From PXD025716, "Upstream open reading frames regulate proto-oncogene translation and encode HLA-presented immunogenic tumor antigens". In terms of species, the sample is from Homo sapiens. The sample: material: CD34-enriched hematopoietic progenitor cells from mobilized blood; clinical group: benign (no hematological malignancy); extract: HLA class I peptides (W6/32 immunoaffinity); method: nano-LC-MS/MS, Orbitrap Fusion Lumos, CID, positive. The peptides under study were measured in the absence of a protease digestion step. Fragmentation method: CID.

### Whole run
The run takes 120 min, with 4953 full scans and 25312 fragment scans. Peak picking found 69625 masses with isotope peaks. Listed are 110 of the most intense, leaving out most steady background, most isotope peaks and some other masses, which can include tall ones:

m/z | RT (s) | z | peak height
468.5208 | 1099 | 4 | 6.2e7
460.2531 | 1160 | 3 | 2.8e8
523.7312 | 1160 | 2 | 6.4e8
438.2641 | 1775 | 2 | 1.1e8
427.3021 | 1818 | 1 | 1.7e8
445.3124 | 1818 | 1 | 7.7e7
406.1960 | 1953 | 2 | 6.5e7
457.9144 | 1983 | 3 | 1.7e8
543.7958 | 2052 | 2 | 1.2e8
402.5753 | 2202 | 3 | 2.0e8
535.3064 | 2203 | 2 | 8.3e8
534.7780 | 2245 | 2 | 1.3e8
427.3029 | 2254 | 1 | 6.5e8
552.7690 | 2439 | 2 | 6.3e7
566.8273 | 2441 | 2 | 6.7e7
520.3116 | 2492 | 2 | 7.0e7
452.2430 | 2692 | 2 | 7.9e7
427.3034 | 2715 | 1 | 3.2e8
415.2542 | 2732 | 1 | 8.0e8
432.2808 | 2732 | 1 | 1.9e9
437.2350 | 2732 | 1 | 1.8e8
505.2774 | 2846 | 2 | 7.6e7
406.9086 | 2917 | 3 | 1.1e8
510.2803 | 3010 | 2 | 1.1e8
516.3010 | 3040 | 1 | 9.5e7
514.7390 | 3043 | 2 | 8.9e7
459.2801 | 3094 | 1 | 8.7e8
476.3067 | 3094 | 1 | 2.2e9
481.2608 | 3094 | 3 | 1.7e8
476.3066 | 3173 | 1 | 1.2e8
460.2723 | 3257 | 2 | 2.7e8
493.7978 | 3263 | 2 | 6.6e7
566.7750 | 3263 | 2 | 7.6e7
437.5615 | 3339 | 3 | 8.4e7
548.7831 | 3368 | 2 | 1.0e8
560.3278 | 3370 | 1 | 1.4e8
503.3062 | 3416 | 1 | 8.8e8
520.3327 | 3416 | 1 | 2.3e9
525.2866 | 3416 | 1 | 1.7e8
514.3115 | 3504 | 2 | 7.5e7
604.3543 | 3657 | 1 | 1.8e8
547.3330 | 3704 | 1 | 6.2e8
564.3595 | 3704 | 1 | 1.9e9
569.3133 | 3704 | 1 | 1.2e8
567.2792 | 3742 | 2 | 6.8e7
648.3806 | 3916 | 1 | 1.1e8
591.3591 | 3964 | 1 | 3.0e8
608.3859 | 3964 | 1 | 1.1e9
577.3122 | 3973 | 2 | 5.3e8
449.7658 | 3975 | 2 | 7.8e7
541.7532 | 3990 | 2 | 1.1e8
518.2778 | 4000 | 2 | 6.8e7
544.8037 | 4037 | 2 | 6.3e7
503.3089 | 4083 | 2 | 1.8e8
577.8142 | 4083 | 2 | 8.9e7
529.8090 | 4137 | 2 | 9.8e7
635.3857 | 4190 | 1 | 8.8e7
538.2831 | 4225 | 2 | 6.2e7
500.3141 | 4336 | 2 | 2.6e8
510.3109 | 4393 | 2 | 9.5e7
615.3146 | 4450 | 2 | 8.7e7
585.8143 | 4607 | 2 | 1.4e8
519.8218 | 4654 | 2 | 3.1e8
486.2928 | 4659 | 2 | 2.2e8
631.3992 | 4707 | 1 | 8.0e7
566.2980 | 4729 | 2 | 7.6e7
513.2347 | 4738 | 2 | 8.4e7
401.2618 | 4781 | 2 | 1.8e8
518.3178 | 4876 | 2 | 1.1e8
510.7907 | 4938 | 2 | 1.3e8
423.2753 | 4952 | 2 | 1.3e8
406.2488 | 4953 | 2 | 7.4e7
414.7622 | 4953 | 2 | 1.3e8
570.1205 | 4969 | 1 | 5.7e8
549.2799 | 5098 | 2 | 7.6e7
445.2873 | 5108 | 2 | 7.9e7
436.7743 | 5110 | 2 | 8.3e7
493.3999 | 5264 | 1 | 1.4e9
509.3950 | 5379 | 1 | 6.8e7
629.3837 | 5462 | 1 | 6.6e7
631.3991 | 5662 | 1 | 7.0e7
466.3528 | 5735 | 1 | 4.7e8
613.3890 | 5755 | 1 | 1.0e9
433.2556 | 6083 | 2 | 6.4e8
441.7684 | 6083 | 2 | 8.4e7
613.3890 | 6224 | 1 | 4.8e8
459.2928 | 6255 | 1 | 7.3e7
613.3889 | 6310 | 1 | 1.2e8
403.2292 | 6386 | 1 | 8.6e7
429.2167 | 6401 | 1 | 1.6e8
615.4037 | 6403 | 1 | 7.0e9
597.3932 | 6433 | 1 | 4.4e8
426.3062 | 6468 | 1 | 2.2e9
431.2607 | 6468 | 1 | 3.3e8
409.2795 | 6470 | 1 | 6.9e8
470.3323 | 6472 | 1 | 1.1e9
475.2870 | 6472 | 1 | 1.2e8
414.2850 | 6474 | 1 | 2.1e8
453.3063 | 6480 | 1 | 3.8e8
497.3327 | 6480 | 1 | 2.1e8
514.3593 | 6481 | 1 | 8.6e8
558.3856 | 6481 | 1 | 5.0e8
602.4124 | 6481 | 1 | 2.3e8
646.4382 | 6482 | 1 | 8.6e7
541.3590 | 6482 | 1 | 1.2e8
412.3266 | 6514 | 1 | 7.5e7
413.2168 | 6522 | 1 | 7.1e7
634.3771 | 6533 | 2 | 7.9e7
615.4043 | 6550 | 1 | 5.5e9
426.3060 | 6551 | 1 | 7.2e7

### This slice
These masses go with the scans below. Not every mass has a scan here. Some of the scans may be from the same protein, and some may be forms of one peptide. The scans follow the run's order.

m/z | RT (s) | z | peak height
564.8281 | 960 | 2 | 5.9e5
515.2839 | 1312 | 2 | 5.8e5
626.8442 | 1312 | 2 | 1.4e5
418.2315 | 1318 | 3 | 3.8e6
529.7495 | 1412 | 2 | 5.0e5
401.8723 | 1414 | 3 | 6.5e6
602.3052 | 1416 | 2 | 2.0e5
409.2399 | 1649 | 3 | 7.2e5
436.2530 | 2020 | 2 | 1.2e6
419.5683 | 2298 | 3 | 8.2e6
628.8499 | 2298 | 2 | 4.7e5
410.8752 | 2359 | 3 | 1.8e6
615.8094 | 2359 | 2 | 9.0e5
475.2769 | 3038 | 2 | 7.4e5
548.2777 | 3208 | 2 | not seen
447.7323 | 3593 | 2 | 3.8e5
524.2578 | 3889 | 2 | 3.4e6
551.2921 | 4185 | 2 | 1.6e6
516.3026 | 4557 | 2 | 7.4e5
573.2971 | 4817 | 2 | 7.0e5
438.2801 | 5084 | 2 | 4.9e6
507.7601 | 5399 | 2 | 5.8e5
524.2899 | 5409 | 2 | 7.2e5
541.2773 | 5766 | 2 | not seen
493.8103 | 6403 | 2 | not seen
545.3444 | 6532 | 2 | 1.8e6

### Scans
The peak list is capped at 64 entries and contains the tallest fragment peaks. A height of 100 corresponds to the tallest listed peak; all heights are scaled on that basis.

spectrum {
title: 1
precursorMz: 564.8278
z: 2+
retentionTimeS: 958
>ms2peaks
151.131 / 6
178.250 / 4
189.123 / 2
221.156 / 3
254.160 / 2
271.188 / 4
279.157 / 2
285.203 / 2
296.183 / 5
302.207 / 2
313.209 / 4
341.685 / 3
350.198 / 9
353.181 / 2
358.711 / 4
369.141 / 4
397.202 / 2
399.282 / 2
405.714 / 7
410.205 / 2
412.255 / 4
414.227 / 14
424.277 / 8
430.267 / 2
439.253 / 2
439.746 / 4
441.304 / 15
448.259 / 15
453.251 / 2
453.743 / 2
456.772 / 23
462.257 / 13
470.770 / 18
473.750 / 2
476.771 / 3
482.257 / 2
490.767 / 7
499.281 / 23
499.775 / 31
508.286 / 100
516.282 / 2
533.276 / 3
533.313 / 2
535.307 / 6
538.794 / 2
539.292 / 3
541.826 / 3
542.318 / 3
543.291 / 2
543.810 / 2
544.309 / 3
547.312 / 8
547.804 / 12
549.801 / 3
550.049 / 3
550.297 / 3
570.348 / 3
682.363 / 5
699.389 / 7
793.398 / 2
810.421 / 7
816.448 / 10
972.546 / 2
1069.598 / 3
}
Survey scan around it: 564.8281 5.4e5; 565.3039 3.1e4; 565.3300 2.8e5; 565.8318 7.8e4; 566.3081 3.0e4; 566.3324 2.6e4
Potential peptides:
#1 RRKEEQIGL | 0.99
Explained peaks:
189.12 y2 +GL
302.21 y3 +I
430.27 y4 +Q
816.45 y7 +KEE
972.55 y8 +R
313.21 b2 +RR
441.30 b3 +K
570.35 b4 +E
699.39 b5 +E
350.20 b5++
414.23 b6++ +Q
470.77 b7++ +I
499.28 b8++ +G
412.26 y4-H2O
296.18 b2-NH3
424.28 b3-NH3
682.36 b5-NH3
341.69 b5-NH3++
810.42 b6-NH3
405.71 b6-NH3++
462.26 b7-NH3++
490.77 b8-NH3++
543.29 int. RKEE

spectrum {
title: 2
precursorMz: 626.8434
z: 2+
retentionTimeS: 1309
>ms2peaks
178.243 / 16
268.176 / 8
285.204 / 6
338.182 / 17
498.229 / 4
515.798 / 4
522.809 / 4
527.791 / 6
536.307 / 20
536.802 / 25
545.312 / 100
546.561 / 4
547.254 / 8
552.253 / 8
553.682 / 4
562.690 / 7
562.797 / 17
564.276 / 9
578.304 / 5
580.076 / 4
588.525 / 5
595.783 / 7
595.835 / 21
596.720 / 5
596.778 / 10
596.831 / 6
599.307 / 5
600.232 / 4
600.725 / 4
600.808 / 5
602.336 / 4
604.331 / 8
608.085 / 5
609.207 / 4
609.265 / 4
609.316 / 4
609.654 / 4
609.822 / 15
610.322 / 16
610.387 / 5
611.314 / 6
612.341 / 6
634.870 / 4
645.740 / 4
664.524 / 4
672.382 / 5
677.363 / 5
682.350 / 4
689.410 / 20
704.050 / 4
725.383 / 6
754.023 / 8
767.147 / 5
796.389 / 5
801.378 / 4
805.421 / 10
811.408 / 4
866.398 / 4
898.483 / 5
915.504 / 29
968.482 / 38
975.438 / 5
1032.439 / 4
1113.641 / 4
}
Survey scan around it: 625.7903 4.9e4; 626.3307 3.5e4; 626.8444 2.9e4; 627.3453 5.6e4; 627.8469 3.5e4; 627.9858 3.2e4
Potential peptides:
#1 KRYGALPERY | 0.99
Explained peaks:
338.18 y2 +RY
564.28 y4 +PE
677.36 y5 +L
805.42 y7 +GA
968.48 y8 +Y
562.80 y9++ +R
285.20 b2 +KR
689.41 b6
915.50 b8 +PE
536.31 b9++ +R
547.25 y4-NH3
268.18 b2-NH3
672.38 b6-NH3
898.48 b8-NH3
527.79 b9-NH3++

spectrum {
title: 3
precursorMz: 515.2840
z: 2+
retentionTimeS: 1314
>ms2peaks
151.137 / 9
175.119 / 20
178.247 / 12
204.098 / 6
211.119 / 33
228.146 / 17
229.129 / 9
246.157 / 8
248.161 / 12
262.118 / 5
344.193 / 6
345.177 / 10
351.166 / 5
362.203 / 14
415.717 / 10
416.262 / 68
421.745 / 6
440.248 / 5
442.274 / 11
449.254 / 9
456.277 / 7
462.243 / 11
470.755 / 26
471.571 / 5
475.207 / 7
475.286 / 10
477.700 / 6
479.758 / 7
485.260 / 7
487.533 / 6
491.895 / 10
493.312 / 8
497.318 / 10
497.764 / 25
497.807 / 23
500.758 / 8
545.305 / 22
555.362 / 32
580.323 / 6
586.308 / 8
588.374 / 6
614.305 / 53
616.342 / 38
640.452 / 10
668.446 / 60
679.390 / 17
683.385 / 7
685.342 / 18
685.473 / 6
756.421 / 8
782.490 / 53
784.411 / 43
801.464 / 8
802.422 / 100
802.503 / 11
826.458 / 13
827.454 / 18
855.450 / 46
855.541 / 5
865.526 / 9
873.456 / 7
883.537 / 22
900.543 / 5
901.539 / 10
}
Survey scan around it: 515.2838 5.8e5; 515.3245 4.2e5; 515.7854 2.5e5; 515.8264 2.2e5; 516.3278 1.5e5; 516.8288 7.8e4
Potential peptides:
#1 ARWAEAVAR | 0.99
Explained peaks:
175.12 y1 +R
246.16 y2 +A
416.26 y4 +AV
545.31 y5 +E
616.34 y6 +A
802.42 y7 +W
228.15 b2 +AR
485.26 b4 +WA
614.31 b5 +E
685.34 b6 +A
784.41 b7 +V
855.45 b8 +A
229.13 y2-NH3
470.76 y8-H2O++
211.12 b2-NH3
586.31 a5
756.42 a7
827.45 a8
Probably co-isolated: ARTILLNTK [z=2] - y2 248.16, y3 362.20, b4 442.27, y4 475.29, b5 555.36, y5 588.37, b6 668.45, b7 782.49, y7 802.50, b8 883.54

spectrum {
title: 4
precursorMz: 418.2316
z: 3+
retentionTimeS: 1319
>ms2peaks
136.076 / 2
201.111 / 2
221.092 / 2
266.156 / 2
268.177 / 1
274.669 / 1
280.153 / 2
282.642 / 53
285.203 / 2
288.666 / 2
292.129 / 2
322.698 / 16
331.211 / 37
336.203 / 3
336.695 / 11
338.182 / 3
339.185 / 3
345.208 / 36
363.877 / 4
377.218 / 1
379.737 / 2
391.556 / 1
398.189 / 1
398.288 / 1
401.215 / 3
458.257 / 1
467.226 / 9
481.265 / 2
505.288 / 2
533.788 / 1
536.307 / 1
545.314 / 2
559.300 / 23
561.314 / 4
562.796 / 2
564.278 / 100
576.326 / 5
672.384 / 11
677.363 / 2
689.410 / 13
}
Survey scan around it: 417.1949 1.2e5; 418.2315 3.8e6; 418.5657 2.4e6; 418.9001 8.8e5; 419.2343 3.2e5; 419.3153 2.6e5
The same neutral mass as scan 2, in a different charge state and at about the same time. Shared peaks include that scan's b2, b6, b9++, y2, y4, y5 and y9++.
Potential peptides:
#1 KRYGALPERY | 0.99
Explained peaks:
338.18 y2 +RY
467.23 y3 +E
564.28 y4 +P
282.64 y4++
677.36 y5 +L
339.19 y5++
562.80 y9++
285.20 b2 +KR
505.29 b4 +YG
576.33 b5 +A
288.67 b5++
689.41 b6 +L
345.21 b6++
458.26 b8++ +PE
536.31 b9++ +R
268.18 b2-NH3
559.30 b5-NH3
280.15 b5-NH3++
672.38 b6-NH3
336.20 b6-H2O++
336.70 b6-NH3++
221.09 int. YG
292.13 int. YGA
136.08 imm. Y

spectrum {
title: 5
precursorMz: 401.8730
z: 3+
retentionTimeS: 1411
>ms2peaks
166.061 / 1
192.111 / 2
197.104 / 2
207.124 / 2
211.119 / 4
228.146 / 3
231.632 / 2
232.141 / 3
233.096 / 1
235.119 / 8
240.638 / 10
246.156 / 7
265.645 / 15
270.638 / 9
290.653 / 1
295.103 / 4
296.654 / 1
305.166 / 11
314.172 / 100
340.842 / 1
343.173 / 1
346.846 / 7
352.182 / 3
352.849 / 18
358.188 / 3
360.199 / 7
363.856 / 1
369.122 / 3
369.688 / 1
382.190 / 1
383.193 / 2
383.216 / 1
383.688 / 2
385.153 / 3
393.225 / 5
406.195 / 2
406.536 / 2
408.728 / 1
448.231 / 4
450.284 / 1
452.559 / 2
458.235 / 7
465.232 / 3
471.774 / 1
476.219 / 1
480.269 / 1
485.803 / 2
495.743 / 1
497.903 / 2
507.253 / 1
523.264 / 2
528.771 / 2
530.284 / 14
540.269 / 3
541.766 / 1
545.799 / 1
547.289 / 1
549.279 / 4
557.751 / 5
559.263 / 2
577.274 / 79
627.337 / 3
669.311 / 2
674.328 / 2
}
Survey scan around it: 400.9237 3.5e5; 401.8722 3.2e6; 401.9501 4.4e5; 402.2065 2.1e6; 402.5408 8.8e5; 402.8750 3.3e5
Potential peptides:
#1 GRFSEPHARF | 0.99
Explained peaks:
393.23 y3 +ARF
530.28 y4 +H
265.65 y4++
627.34 y5 +P
314.17 y5++
495.74 y8++ +FSE
448.23 b4
577.27 b5 +E
674.33 b6 +P
406.20 b7++ +H
369.69 y6-H2O++
197.10 b2-NH3
559.26 b5-H2O
549.28 a5
207.12 int. PH-CO
228.15 int. AR
235.12 int. PH

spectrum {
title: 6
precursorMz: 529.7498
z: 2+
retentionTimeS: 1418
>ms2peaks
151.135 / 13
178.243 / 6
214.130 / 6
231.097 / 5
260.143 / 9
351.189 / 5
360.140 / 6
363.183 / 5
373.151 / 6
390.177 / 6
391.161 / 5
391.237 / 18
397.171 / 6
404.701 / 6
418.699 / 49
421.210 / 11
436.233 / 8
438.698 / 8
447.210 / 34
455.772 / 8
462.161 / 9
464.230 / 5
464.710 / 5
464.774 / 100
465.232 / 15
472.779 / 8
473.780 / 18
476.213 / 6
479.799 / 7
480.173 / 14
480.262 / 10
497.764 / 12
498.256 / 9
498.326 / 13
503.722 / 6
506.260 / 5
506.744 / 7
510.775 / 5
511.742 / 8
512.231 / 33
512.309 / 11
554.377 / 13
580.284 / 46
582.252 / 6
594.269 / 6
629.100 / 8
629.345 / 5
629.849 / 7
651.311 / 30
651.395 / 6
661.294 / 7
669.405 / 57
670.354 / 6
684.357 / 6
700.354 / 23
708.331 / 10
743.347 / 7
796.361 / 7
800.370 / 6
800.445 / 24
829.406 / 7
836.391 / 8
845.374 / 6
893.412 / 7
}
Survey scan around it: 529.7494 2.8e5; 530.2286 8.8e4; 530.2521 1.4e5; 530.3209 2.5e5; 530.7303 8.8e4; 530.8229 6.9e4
Potential peptides:
#1 GRHNWGQGF | 0.99
Explained peaks:
594.27 y5
845.37 y7 +HN
214.13 b2 +GR
351.19 b3 +H
465.23 b4 +N
651.31 b5 +W
708.33 b6 +G
836.39 b7 +Q
418.70 b7++
893.41 b8 +G
447.21 b8++
390.18 y4-H2O
391.16 y4-NH3
438.70 b8-NH3++

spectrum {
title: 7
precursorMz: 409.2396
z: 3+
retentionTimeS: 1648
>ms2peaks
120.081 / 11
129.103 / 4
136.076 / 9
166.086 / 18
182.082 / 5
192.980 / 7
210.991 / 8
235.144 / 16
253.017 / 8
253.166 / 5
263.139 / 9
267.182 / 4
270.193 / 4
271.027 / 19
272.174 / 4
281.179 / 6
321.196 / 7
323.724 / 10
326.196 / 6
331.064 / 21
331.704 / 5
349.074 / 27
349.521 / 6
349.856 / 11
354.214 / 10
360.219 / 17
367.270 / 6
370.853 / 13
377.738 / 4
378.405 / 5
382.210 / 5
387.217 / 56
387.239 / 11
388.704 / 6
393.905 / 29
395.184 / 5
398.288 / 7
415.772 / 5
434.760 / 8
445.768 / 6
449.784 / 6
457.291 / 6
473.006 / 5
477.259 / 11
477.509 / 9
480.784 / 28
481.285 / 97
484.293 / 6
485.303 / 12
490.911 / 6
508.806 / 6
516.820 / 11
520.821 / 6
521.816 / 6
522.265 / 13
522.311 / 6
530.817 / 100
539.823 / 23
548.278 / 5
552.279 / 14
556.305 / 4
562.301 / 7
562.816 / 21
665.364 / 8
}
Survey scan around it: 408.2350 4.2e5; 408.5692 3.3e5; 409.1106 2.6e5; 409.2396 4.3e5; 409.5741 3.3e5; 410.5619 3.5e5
Potential peptides:
#1 LRKYIRTEF | 0.99
Explained peaks:
166.09 y1 +F
552.28 y4 +RTE
665.36 y5 +I
270.19 b2 +LR
398.29 b3 +K
281.18 b4++ +Y
415.77 b6++ +IR
530.82 b8++ +TE
253.17 b2-NH3
272.17 b4-H2O++
457.29 b7-H2O++
521.82 b8-H2O++
120.08 imm. F
136.08 imm. Y

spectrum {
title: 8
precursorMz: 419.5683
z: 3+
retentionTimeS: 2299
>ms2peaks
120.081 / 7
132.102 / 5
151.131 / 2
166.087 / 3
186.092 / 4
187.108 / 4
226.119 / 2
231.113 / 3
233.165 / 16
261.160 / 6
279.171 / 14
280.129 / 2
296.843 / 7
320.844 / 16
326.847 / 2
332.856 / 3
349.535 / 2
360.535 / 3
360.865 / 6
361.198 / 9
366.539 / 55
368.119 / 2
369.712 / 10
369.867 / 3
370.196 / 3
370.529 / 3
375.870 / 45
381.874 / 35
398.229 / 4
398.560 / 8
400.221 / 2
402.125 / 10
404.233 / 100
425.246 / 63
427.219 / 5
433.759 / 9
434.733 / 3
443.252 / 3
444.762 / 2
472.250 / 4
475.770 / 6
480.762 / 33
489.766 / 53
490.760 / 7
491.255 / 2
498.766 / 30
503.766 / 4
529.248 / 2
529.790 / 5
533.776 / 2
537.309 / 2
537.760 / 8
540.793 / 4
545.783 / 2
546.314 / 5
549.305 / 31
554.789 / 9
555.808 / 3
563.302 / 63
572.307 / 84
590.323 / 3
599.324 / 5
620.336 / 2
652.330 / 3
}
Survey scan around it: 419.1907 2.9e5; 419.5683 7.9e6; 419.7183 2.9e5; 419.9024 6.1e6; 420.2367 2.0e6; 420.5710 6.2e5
Potential peptides:
#1 RRFFNKEFL | 0.99
Explained peaks:
132.10 y1 +L
279.17 y2 +F
361.20 b5++
425.25 b6++ +K
489.77 b7++ +E
563.30 b8++ +F
261.16 y2-H2O
443.25 b3-NH3
590.32 b4-NH3
480.76 b7-H2O++
554.79 b8-NH3++
120.08 imm. F

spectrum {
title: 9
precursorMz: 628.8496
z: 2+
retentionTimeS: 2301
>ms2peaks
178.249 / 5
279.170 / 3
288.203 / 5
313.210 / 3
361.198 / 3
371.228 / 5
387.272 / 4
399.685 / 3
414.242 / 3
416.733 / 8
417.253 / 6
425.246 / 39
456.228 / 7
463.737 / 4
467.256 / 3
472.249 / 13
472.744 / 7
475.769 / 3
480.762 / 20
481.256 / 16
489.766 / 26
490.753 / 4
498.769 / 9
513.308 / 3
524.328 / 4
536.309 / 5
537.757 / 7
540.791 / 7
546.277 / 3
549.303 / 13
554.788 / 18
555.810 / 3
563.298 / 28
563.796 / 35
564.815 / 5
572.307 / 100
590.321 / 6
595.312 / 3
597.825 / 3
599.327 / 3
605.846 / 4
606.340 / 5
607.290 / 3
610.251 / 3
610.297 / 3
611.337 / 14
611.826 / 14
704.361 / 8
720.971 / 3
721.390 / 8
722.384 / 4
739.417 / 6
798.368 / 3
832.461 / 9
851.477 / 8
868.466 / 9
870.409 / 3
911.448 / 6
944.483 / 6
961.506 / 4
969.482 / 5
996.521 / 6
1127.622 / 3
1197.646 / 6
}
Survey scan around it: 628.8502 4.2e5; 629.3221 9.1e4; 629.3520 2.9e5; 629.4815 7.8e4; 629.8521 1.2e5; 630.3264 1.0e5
Same neutral mass as scan 8, at another charge and at about the same time. The peaks in common include scan 8's b5++, b6++, b7++, b8++ and y2.
Potential peptides:
#1 RRFFNKEFL | 0.98
Explained peaks:
279.17 y2 +FL
536.31 y4 +KE
944.48 y7 +FFN
472.74 y7++
313.21 b2 +RR
721.39 b5 +FFN
361.20 b5++
425.25 b6++ +K
489.77 b7++ +E
563.30 b8++ +F
590.32 b4-NH3
704.36 b5-NH3
832.46 b6-NH3
416.73 b6-NH3++
961.51 b7-NH3
480.76 b7-H2O++
481.26 b7-NH3++
554.79 b8-NH3++
563.80 b8++ isotope

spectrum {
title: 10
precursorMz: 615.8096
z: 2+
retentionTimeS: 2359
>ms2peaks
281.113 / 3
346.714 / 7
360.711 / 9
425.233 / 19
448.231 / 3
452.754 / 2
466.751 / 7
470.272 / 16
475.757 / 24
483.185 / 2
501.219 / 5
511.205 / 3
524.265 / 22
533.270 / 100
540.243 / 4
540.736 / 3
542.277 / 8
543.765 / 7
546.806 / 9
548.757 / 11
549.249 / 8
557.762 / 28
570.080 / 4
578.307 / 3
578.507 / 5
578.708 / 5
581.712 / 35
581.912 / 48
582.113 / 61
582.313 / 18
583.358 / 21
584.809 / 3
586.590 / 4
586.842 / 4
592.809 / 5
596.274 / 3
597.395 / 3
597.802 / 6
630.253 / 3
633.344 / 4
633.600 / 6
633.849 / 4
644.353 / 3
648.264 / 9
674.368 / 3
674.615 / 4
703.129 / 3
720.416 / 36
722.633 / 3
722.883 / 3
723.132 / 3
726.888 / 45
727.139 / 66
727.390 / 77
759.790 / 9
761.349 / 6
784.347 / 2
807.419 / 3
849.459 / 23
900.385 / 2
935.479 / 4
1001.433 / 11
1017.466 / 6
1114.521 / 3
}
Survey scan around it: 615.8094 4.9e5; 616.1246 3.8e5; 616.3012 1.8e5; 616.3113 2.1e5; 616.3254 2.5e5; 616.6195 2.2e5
Potential peptides:
#1 ARIELHETDF | 0.99
Explained peaks:
281.11 y2 +DF
511.21 y4 +ET
648.26 y5 +H
761.35 y6 +L
470.27 b4
583.36 b5 +L
720.42 b6 +H
360.71 b6++
849.46 b7 +E
425.23 b7++
475.76 b8++ +T
533.27 b9++ +D
630.25 y5-H2O
466.75 b8-H2O++
524.27 b9-H2O++
483.19 int. HETD

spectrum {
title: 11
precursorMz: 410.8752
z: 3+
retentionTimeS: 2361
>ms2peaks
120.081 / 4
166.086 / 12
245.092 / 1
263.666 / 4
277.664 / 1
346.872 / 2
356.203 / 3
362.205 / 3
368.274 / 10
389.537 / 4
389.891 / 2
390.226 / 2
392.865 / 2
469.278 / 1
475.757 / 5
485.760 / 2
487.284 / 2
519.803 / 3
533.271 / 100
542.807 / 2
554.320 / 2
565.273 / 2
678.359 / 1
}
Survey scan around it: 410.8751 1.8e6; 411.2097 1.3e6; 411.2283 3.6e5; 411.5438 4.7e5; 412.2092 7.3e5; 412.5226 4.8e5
Potential peptides:
#1 ARIELHETDF | 0.60
#2 other | 0.40
Explained peaks:
166.09 y1 +F
475.76 b8++
533.27 b9++ +D
120.08 imm. F

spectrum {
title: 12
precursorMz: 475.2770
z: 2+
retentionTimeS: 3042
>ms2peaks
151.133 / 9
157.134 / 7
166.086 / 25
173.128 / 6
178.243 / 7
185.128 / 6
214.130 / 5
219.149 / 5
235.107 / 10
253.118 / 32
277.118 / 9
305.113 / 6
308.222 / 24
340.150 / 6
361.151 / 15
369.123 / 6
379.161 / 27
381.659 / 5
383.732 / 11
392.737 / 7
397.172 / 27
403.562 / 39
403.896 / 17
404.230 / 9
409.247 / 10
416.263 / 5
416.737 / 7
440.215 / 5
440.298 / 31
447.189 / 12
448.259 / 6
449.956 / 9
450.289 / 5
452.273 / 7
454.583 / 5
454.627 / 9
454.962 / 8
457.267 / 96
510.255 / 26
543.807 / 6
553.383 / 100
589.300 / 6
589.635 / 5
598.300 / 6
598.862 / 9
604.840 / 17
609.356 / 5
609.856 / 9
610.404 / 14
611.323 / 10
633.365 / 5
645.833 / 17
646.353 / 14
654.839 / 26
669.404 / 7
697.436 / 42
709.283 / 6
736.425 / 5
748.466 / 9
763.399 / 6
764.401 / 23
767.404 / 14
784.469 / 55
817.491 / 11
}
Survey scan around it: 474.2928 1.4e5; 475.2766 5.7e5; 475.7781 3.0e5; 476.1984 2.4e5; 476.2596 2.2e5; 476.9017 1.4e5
Potential peptides:
#1 GRILIGSSF | 0.99
Explained peaks:
166.09 y1 +F
253.12 y2 +S
340.15 y3 +S
397.17 y4 +G
510.26 y5 +I
736.43 y7 +IL
214.13 b2 +GR
440.30 b4 +IL
553.38 b5 +I
610.40 b6 +G
697.44 b7 +S
784.47 b8 +S
392.74 b8++
235.11 y2-H2O
379.16 y4-H2O
383.73 b8-H2O++

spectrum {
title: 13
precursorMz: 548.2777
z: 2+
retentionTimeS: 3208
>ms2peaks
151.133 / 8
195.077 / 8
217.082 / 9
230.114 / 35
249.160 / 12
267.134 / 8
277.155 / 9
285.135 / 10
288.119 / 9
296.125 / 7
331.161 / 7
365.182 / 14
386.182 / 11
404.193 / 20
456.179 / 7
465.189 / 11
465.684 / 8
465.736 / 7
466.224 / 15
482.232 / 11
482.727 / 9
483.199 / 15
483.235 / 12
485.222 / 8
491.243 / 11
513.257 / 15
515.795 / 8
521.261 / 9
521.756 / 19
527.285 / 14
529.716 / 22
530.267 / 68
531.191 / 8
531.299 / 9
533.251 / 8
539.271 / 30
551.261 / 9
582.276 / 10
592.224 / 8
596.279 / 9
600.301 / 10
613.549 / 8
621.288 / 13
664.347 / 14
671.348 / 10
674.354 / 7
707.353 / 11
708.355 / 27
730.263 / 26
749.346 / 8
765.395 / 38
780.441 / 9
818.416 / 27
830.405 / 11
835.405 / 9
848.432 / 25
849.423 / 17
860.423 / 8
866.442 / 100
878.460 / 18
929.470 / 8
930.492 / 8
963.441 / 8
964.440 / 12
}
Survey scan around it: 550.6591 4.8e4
Potential peptides:
#1 TQTTLFHTF | 0.99
Explained peaks:
267.13 y2 +TF
404.19 y3 +H
551.26 y4 +F
664.35 y5 +L
765.40 y6 +T
866.44 y7 +T
230.11 b2 +TQ
331.16 b3 +T
465.74 b8++
386.18 y3-H2O
533.25 y4-H2O
848.43 y7-H2O
527.29 b5-H2O
674.35 b6-H2O
539.27 p-H2O++

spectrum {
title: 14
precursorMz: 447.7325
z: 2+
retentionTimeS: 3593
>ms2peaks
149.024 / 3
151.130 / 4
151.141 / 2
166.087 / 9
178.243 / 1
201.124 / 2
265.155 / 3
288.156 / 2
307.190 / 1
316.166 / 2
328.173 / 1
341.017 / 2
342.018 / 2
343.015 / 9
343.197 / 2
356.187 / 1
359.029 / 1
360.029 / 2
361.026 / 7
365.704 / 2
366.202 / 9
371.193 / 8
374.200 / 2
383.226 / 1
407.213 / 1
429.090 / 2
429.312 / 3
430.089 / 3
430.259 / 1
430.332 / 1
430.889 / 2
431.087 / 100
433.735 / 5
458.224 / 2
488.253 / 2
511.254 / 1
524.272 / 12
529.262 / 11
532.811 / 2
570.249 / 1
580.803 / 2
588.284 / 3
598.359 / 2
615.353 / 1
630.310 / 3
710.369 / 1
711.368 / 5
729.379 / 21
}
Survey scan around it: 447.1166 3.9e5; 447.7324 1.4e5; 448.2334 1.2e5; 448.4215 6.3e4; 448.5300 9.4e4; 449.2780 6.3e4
Potential peptides:
#1 AEGISATVF | 0.99
Explained peaks:
166.09 y1 +F
265.16 y2 +V
366.20 y3 +T
524.27 y5 +SA
371.19 b4
458.22 b5 +S
529.26 b6 +A
630.31 b7 +T
729.38 b8 +V
511.25 b6-H2O
711.37 b8-H2O
343.20 a4

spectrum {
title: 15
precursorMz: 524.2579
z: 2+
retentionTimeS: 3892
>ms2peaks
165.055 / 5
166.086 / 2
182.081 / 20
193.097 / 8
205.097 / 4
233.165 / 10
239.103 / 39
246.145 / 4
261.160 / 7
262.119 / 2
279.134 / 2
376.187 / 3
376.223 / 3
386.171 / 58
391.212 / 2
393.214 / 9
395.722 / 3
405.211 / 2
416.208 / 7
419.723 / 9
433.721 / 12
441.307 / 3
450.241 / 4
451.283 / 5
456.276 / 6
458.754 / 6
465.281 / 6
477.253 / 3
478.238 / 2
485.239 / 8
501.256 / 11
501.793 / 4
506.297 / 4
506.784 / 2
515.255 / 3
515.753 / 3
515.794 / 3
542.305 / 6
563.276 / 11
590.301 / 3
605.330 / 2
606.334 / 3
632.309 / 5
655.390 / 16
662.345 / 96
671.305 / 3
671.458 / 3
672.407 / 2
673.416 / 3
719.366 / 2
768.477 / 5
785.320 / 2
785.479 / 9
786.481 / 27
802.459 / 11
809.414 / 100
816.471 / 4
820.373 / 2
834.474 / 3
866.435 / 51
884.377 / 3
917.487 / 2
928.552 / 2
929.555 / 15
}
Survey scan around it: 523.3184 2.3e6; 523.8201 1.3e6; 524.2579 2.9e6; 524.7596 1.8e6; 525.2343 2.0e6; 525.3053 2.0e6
Potential peptides:
#1 ARGMFVFGY | 0.99
Explained peaks:
182.08 y1 +Y
239.10 y2 +G
386.17 y3 +F
485.24 y4 +V
632.31 y5 +F
820.37 y7 +GM
416.21 b4
563.28 b5 +F
662.35 b6 +V
809.41 b7 +F
405.21 b7++
866.44 b8 +G
433.72 b8++
515.26 p-H2O++
205.10 int. FG
515.75 p-H2O++ isotope

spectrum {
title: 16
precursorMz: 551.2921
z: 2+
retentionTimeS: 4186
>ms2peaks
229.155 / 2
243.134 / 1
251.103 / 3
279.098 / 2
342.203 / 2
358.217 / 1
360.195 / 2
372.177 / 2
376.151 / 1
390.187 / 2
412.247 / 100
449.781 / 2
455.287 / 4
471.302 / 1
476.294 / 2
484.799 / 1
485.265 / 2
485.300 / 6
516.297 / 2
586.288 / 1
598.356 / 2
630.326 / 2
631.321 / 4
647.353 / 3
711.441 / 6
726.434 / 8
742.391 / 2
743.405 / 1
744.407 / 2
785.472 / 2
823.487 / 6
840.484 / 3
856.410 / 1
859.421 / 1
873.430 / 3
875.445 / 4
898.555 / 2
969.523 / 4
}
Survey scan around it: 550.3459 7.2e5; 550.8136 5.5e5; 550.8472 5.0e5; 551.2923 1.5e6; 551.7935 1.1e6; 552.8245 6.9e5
Potential peptides:
#1 DYPPLRMPI | 0.99
Explained peaks:
229.16 y2 +PI
360.20 y3 +M
516.30 y4 +R
726.43 y6 +PL
823.49 y7 +P
412.25 y7++
279.10 b2 +DY
376.15 b3 +P
586.29 b5 +PL
742.39 b6 +R
873.43 b7 +M
969.52 y8-NH3
485.27 y8-NH3++
856.41 b7-NH3
251.10 a2

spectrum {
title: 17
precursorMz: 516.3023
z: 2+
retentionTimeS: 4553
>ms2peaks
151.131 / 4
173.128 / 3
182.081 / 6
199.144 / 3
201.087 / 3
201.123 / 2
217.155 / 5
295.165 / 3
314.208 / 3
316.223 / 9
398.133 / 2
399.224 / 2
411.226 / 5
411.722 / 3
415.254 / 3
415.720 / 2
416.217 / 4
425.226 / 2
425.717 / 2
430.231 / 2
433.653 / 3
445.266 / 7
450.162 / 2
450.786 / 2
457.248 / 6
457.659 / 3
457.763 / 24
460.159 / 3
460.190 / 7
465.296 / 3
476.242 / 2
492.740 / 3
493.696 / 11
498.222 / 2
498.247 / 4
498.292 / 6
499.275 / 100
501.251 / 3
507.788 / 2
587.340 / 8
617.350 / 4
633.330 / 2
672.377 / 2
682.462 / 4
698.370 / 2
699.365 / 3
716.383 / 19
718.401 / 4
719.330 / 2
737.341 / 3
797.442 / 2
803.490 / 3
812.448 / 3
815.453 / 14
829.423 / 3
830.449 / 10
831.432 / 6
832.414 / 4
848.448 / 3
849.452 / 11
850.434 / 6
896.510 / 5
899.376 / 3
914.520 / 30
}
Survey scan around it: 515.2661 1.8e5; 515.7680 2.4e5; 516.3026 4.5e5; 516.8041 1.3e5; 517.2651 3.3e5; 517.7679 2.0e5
Potential peptides:
#1 SLLTTAEVVV | 0.99
Explained peaks:
217.16 y2 +VV
316.22 y3 +V
445.27 y4 +E
617.35 y6 +TA
718.40 y7 +T
201.12 b2 +SL
314.21 b3 +L
415.25 b4 +T
587.34 b6 +TA
716.38 b7 +E
815.45 b8 +V
914.52 b9 +V
199.14 y2-H2O
498.29 b5-H2O
698.37 b7-H2O
797.44 b8-H2O
896.51 b9-H2O
173.13 a2
507.79 p-NH3++
399.22 int. AEVV

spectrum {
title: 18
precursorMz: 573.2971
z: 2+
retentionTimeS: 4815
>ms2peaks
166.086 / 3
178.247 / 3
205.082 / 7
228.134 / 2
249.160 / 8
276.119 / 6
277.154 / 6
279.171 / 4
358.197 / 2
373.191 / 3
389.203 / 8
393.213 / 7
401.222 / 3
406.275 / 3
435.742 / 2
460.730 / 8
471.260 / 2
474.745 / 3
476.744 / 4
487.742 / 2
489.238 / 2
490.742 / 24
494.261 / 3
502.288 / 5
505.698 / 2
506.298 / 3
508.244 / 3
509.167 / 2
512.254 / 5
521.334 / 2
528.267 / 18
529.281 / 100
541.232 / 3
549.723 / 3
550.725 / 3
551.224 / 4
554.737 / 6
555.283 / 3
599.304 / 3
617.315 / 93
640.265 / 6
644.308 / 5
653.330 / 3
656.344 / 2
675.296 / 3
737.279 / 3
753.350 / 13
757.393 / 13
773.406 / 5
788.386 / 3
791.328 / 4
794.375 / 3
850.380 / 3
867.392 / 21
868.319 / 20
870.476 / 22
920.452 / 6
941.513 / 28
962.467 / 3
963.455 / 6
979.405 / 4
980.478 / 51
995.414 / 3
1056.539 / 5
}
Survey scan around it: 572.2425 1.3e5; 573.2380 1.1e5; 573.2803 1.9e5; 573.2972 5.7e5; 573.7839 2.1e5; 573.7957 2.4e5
Potential peptides:
#1 MLQGVDLLADA | 0.99
Explained peaks:
205.08 y2 +DA
276.12 y3 +A
389.20 y4 +L
502.29 y5 +L
617.32 y6 +D
773.41 y8 +GV
373.19 b3 +MLQ
529.28 b5 +GV
644.31 b6 +D
757.39 b7 +L
870.48 b8 +L
941.51 b9 +A
1056.54 b10 +D
599.30 y6-H2O
512.25 b5-NH3
Probably co-isolated: IYM[+15.9949]DTLNIF [z=2] - y1 166.09, b2 277.15, y2 279.17, y3 393.21, y4 506.30, b5 640.27, b6 753.35, b7 867.39, b8 980.48

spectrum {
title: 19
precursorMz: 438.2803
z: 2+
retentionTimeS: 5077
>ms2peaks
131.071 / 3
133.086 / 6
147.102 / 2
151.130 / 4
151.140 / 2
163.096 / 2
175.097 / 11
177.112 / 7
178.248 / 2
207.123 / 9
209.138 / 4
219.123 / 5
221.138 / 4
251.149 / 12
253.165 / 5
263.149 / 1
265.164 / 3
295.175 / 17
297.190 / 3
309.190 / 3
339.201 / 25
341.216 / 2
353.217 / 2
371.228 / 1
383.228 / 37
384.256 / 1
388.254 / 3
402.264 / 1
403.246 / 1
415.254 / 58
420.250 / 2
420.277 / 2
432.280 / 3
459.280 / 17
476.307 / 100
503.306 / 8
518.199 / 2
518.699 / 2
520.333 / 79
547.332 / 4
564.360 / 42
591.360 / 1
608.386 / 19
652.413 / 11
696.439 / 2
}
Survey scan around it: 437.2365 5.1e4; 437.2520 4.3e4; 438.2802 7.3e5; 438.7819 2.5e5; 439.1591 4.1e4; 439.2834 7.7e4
Potential peptides: no peptide assigned

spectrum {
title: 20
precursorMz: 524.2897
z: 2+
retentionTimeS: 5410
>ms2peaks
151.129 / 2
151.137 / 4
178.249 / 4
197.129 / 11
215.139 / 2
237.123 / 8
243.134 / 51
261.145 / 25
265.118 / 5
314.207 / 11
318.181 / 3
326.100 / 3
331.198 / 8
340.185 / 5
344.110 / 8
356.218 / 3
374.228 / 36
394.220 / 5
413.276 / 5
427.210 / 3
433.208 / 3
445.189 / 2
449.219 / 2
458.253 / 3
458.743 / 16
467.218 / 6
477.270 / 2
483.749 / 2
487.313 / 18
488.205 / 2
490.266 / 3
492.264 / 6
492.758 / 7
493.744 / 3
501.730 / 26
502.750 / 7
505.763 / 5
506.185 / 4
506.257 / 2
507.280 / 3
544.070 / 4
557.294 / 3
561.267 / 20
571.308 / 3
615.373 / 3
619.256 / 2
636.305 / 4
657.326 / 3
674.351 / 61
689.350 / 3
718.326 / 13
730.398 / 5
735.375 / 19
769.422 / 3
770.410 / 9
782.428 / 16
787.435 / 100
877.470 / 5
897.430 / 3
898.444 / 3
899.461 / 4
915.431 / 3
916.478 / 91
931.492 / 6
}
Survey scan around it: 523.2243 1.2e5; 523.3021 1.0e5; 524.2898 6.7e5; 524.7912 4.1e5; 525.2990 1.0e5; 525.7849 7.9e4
Potential peptides:
#1 AVFDQIIEL | 0.99
Explained peaks:
261.15 y2 +EL
374.23 y3 +I
487.31 y4 +I
615.37 y5 +Q
730.40 y6 +D
877.47 y7 +F
318.18 b3 +AVF
433.21 b4 +D
561.27 b5 +Q
674.35 b6 +I
787.44 b7 +I
916.48 b8 +E
243.13 y2-H2O
356.22 y3-H2O
657.33 b6-NH3
769.42 b7-H2O
770.41 b7-NH3

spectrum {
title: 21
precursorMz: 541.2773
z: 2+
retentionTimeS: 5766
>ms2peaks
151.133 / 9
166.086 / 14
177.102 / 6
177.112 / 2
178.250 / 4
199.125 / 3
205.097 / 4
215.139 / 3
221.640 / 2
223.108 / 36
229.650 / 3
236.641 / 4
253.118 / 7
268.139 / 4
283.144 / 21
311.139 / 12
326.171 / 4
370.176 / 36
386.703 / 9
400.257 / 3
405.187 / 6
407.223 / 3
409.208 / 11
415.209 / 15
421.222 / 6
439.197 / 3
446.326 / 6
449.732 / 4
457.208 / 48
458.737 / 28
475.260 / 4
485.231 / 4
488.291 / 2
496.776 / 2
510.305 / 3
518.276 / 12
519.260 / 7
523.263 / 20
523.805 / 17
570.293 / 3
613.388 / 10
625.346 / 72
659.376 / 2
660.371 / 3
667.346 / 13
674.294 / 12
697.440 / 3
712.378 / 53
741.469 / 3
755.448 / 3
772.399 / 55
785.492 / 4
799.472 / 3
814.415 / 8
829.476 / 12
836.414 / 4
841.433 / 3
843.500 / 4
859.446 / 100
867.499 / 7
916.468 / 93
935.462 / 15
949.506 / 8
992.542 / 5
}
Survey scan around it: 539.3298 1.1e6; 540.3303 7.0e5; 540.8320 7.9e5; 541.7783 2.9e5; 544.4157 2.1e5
Potential peptides:
#1 [-17.0265]-QRFPLSFGF | 0.99
Explained peaks:
166.09 y1 +F
223.11 y2 +G
370.18 y3 +F
457.21 y4 +S
570.29 y5 +L
667.35 y6 +P
814.42 y7 +F
268.14 b2 +[-17.0265]-QR
415.21 b3 +F
625.35 b5 +PL
712.38 b6 +S
859.45 b7 +F
916.47 b8 +G
458.74 b8++
205.10 y2-H2O
439.20 y4-H2O
841.43 b7-H2O
421.22 b7-H2O++
449.73 b8-H2O++

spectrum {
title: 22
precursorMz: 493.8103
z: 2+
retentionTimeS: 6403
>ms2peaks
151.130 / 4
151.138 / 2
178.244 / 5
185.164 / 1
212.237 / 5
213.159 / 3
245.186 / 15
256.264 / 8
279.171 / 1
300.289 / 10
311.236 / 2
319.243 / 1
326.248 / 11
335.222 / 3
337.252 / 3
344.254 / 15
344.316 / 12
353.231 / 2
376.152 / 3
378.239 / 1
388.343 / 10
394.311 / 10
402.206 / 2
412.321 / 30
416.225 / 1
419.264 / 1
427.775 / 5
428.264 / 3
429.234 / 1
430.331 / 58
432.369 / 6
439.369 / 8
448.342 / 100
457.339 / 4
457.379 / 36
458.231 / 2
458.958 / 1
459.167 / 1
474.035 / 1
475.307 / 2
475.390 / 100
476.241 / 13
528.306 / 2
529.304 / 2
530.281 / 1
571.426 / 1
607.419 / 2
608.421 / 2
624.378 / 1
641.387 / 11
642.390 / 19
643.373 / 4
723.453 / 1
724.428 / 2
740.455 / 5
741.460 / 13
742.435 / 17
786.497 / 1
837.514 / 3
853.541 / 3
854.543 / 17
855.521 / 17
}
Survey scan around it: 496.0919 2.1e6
Potential peptides:
#1 SLLDTLVLL | 0.90
Explained peaks:
245.19 y2 +LL
344.25 y3 +V
457.34 y4 +L
786.50 y7 +LDT
429.23 b4
530.28 b5 +T
643.37 b6 +L
742.44 b7 +V
855.52 b8 +L
724.43 b7-H2O
837.51 b8-H2O

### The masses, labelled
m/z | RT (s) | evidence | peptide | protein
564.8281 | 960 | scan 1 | RRKEEQIGL | BCL9L
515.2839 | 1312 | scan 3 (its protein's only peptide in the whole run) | ARWAEAVAR | EXOC3L2 (rests on one peptide)
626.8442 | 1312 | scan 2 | KRYGALPERY | EDEM1
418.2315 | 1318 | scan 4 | KRYGALPERY | EDEM1
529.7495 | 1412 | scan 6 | GRHNWGQGF | DERL1
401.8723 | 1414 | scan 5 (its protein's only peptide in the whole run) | GRFSEPHARF | PRKACA (or a close relative) (rests on one peptide)
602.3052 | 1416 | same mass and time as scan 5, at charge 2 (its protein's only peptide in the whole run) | GRFSEPHARF | PRKACA (or a close relative) (rests on one peptide)
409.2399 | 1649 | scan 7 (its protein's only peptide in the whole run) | LRKYIRTEF | NOD2 (rests on one peptide)
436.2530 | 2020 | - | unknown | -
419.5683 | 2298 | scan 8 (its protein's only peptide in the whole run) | RRFFNKEFL | PLA2G4A (rests on one peptide)
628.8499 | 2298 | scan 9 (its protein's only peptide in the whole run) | RRFFNKEFL | PLA2G4A (rests on one peptide)
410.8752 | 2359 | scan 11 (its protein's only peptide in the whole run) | ARIELHETDF (uncertain) | RCAN3, if the peptide is right (rests on one peptide)
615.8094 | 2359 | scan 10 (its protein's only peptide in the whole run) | ARIELHETDF | RCAN3 (rests on one peptide)
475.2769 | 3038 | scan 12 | GRILIGSSF | PADI2 (or a close relative)
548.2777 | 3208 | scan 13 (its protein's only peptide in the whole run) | TQTTLFHTF | NLRC4 (rests on one peptide)
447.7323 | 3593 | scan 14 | AEGISATVF | KCTD20
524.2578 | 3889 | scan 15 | ARGMFVFGY | EDEM1
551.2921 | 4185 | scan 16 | DYPPLRMPI | TECR
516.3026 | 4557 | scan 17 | SLLTTAEVVV | HSPD1
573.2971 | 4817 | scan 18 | MLQGVDLLADA | HSPD1
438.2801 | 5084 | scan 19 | unknown | -
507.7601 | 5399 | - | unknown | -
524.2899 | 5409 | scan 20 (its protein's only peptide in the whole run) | AVFDQIIEL | TUBGCP3 (rests on one peptide)
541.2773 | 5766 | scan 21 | [-17.0265]-QRFPLSFGF | EDEM1
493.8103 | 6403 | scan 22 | SLLDTLVLL | AP5B1
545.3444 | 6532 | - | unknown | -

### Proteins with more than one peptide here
- Scans 2, 4, 15 and 21: 3 peptides of ER degradation-enhancing alpha-mannosidase-like protein 1 (EDEM1, Q92611). These scans cover residues 35-43, 134-142 and 467-476 of its 657 residues.
- Scans 17 and 18: 2 peptides of 60 kDa heat shock protein, mitochondrial (HSPD1, P10809). These scans cover residues 40-50 and 537-546 of its 573 residues.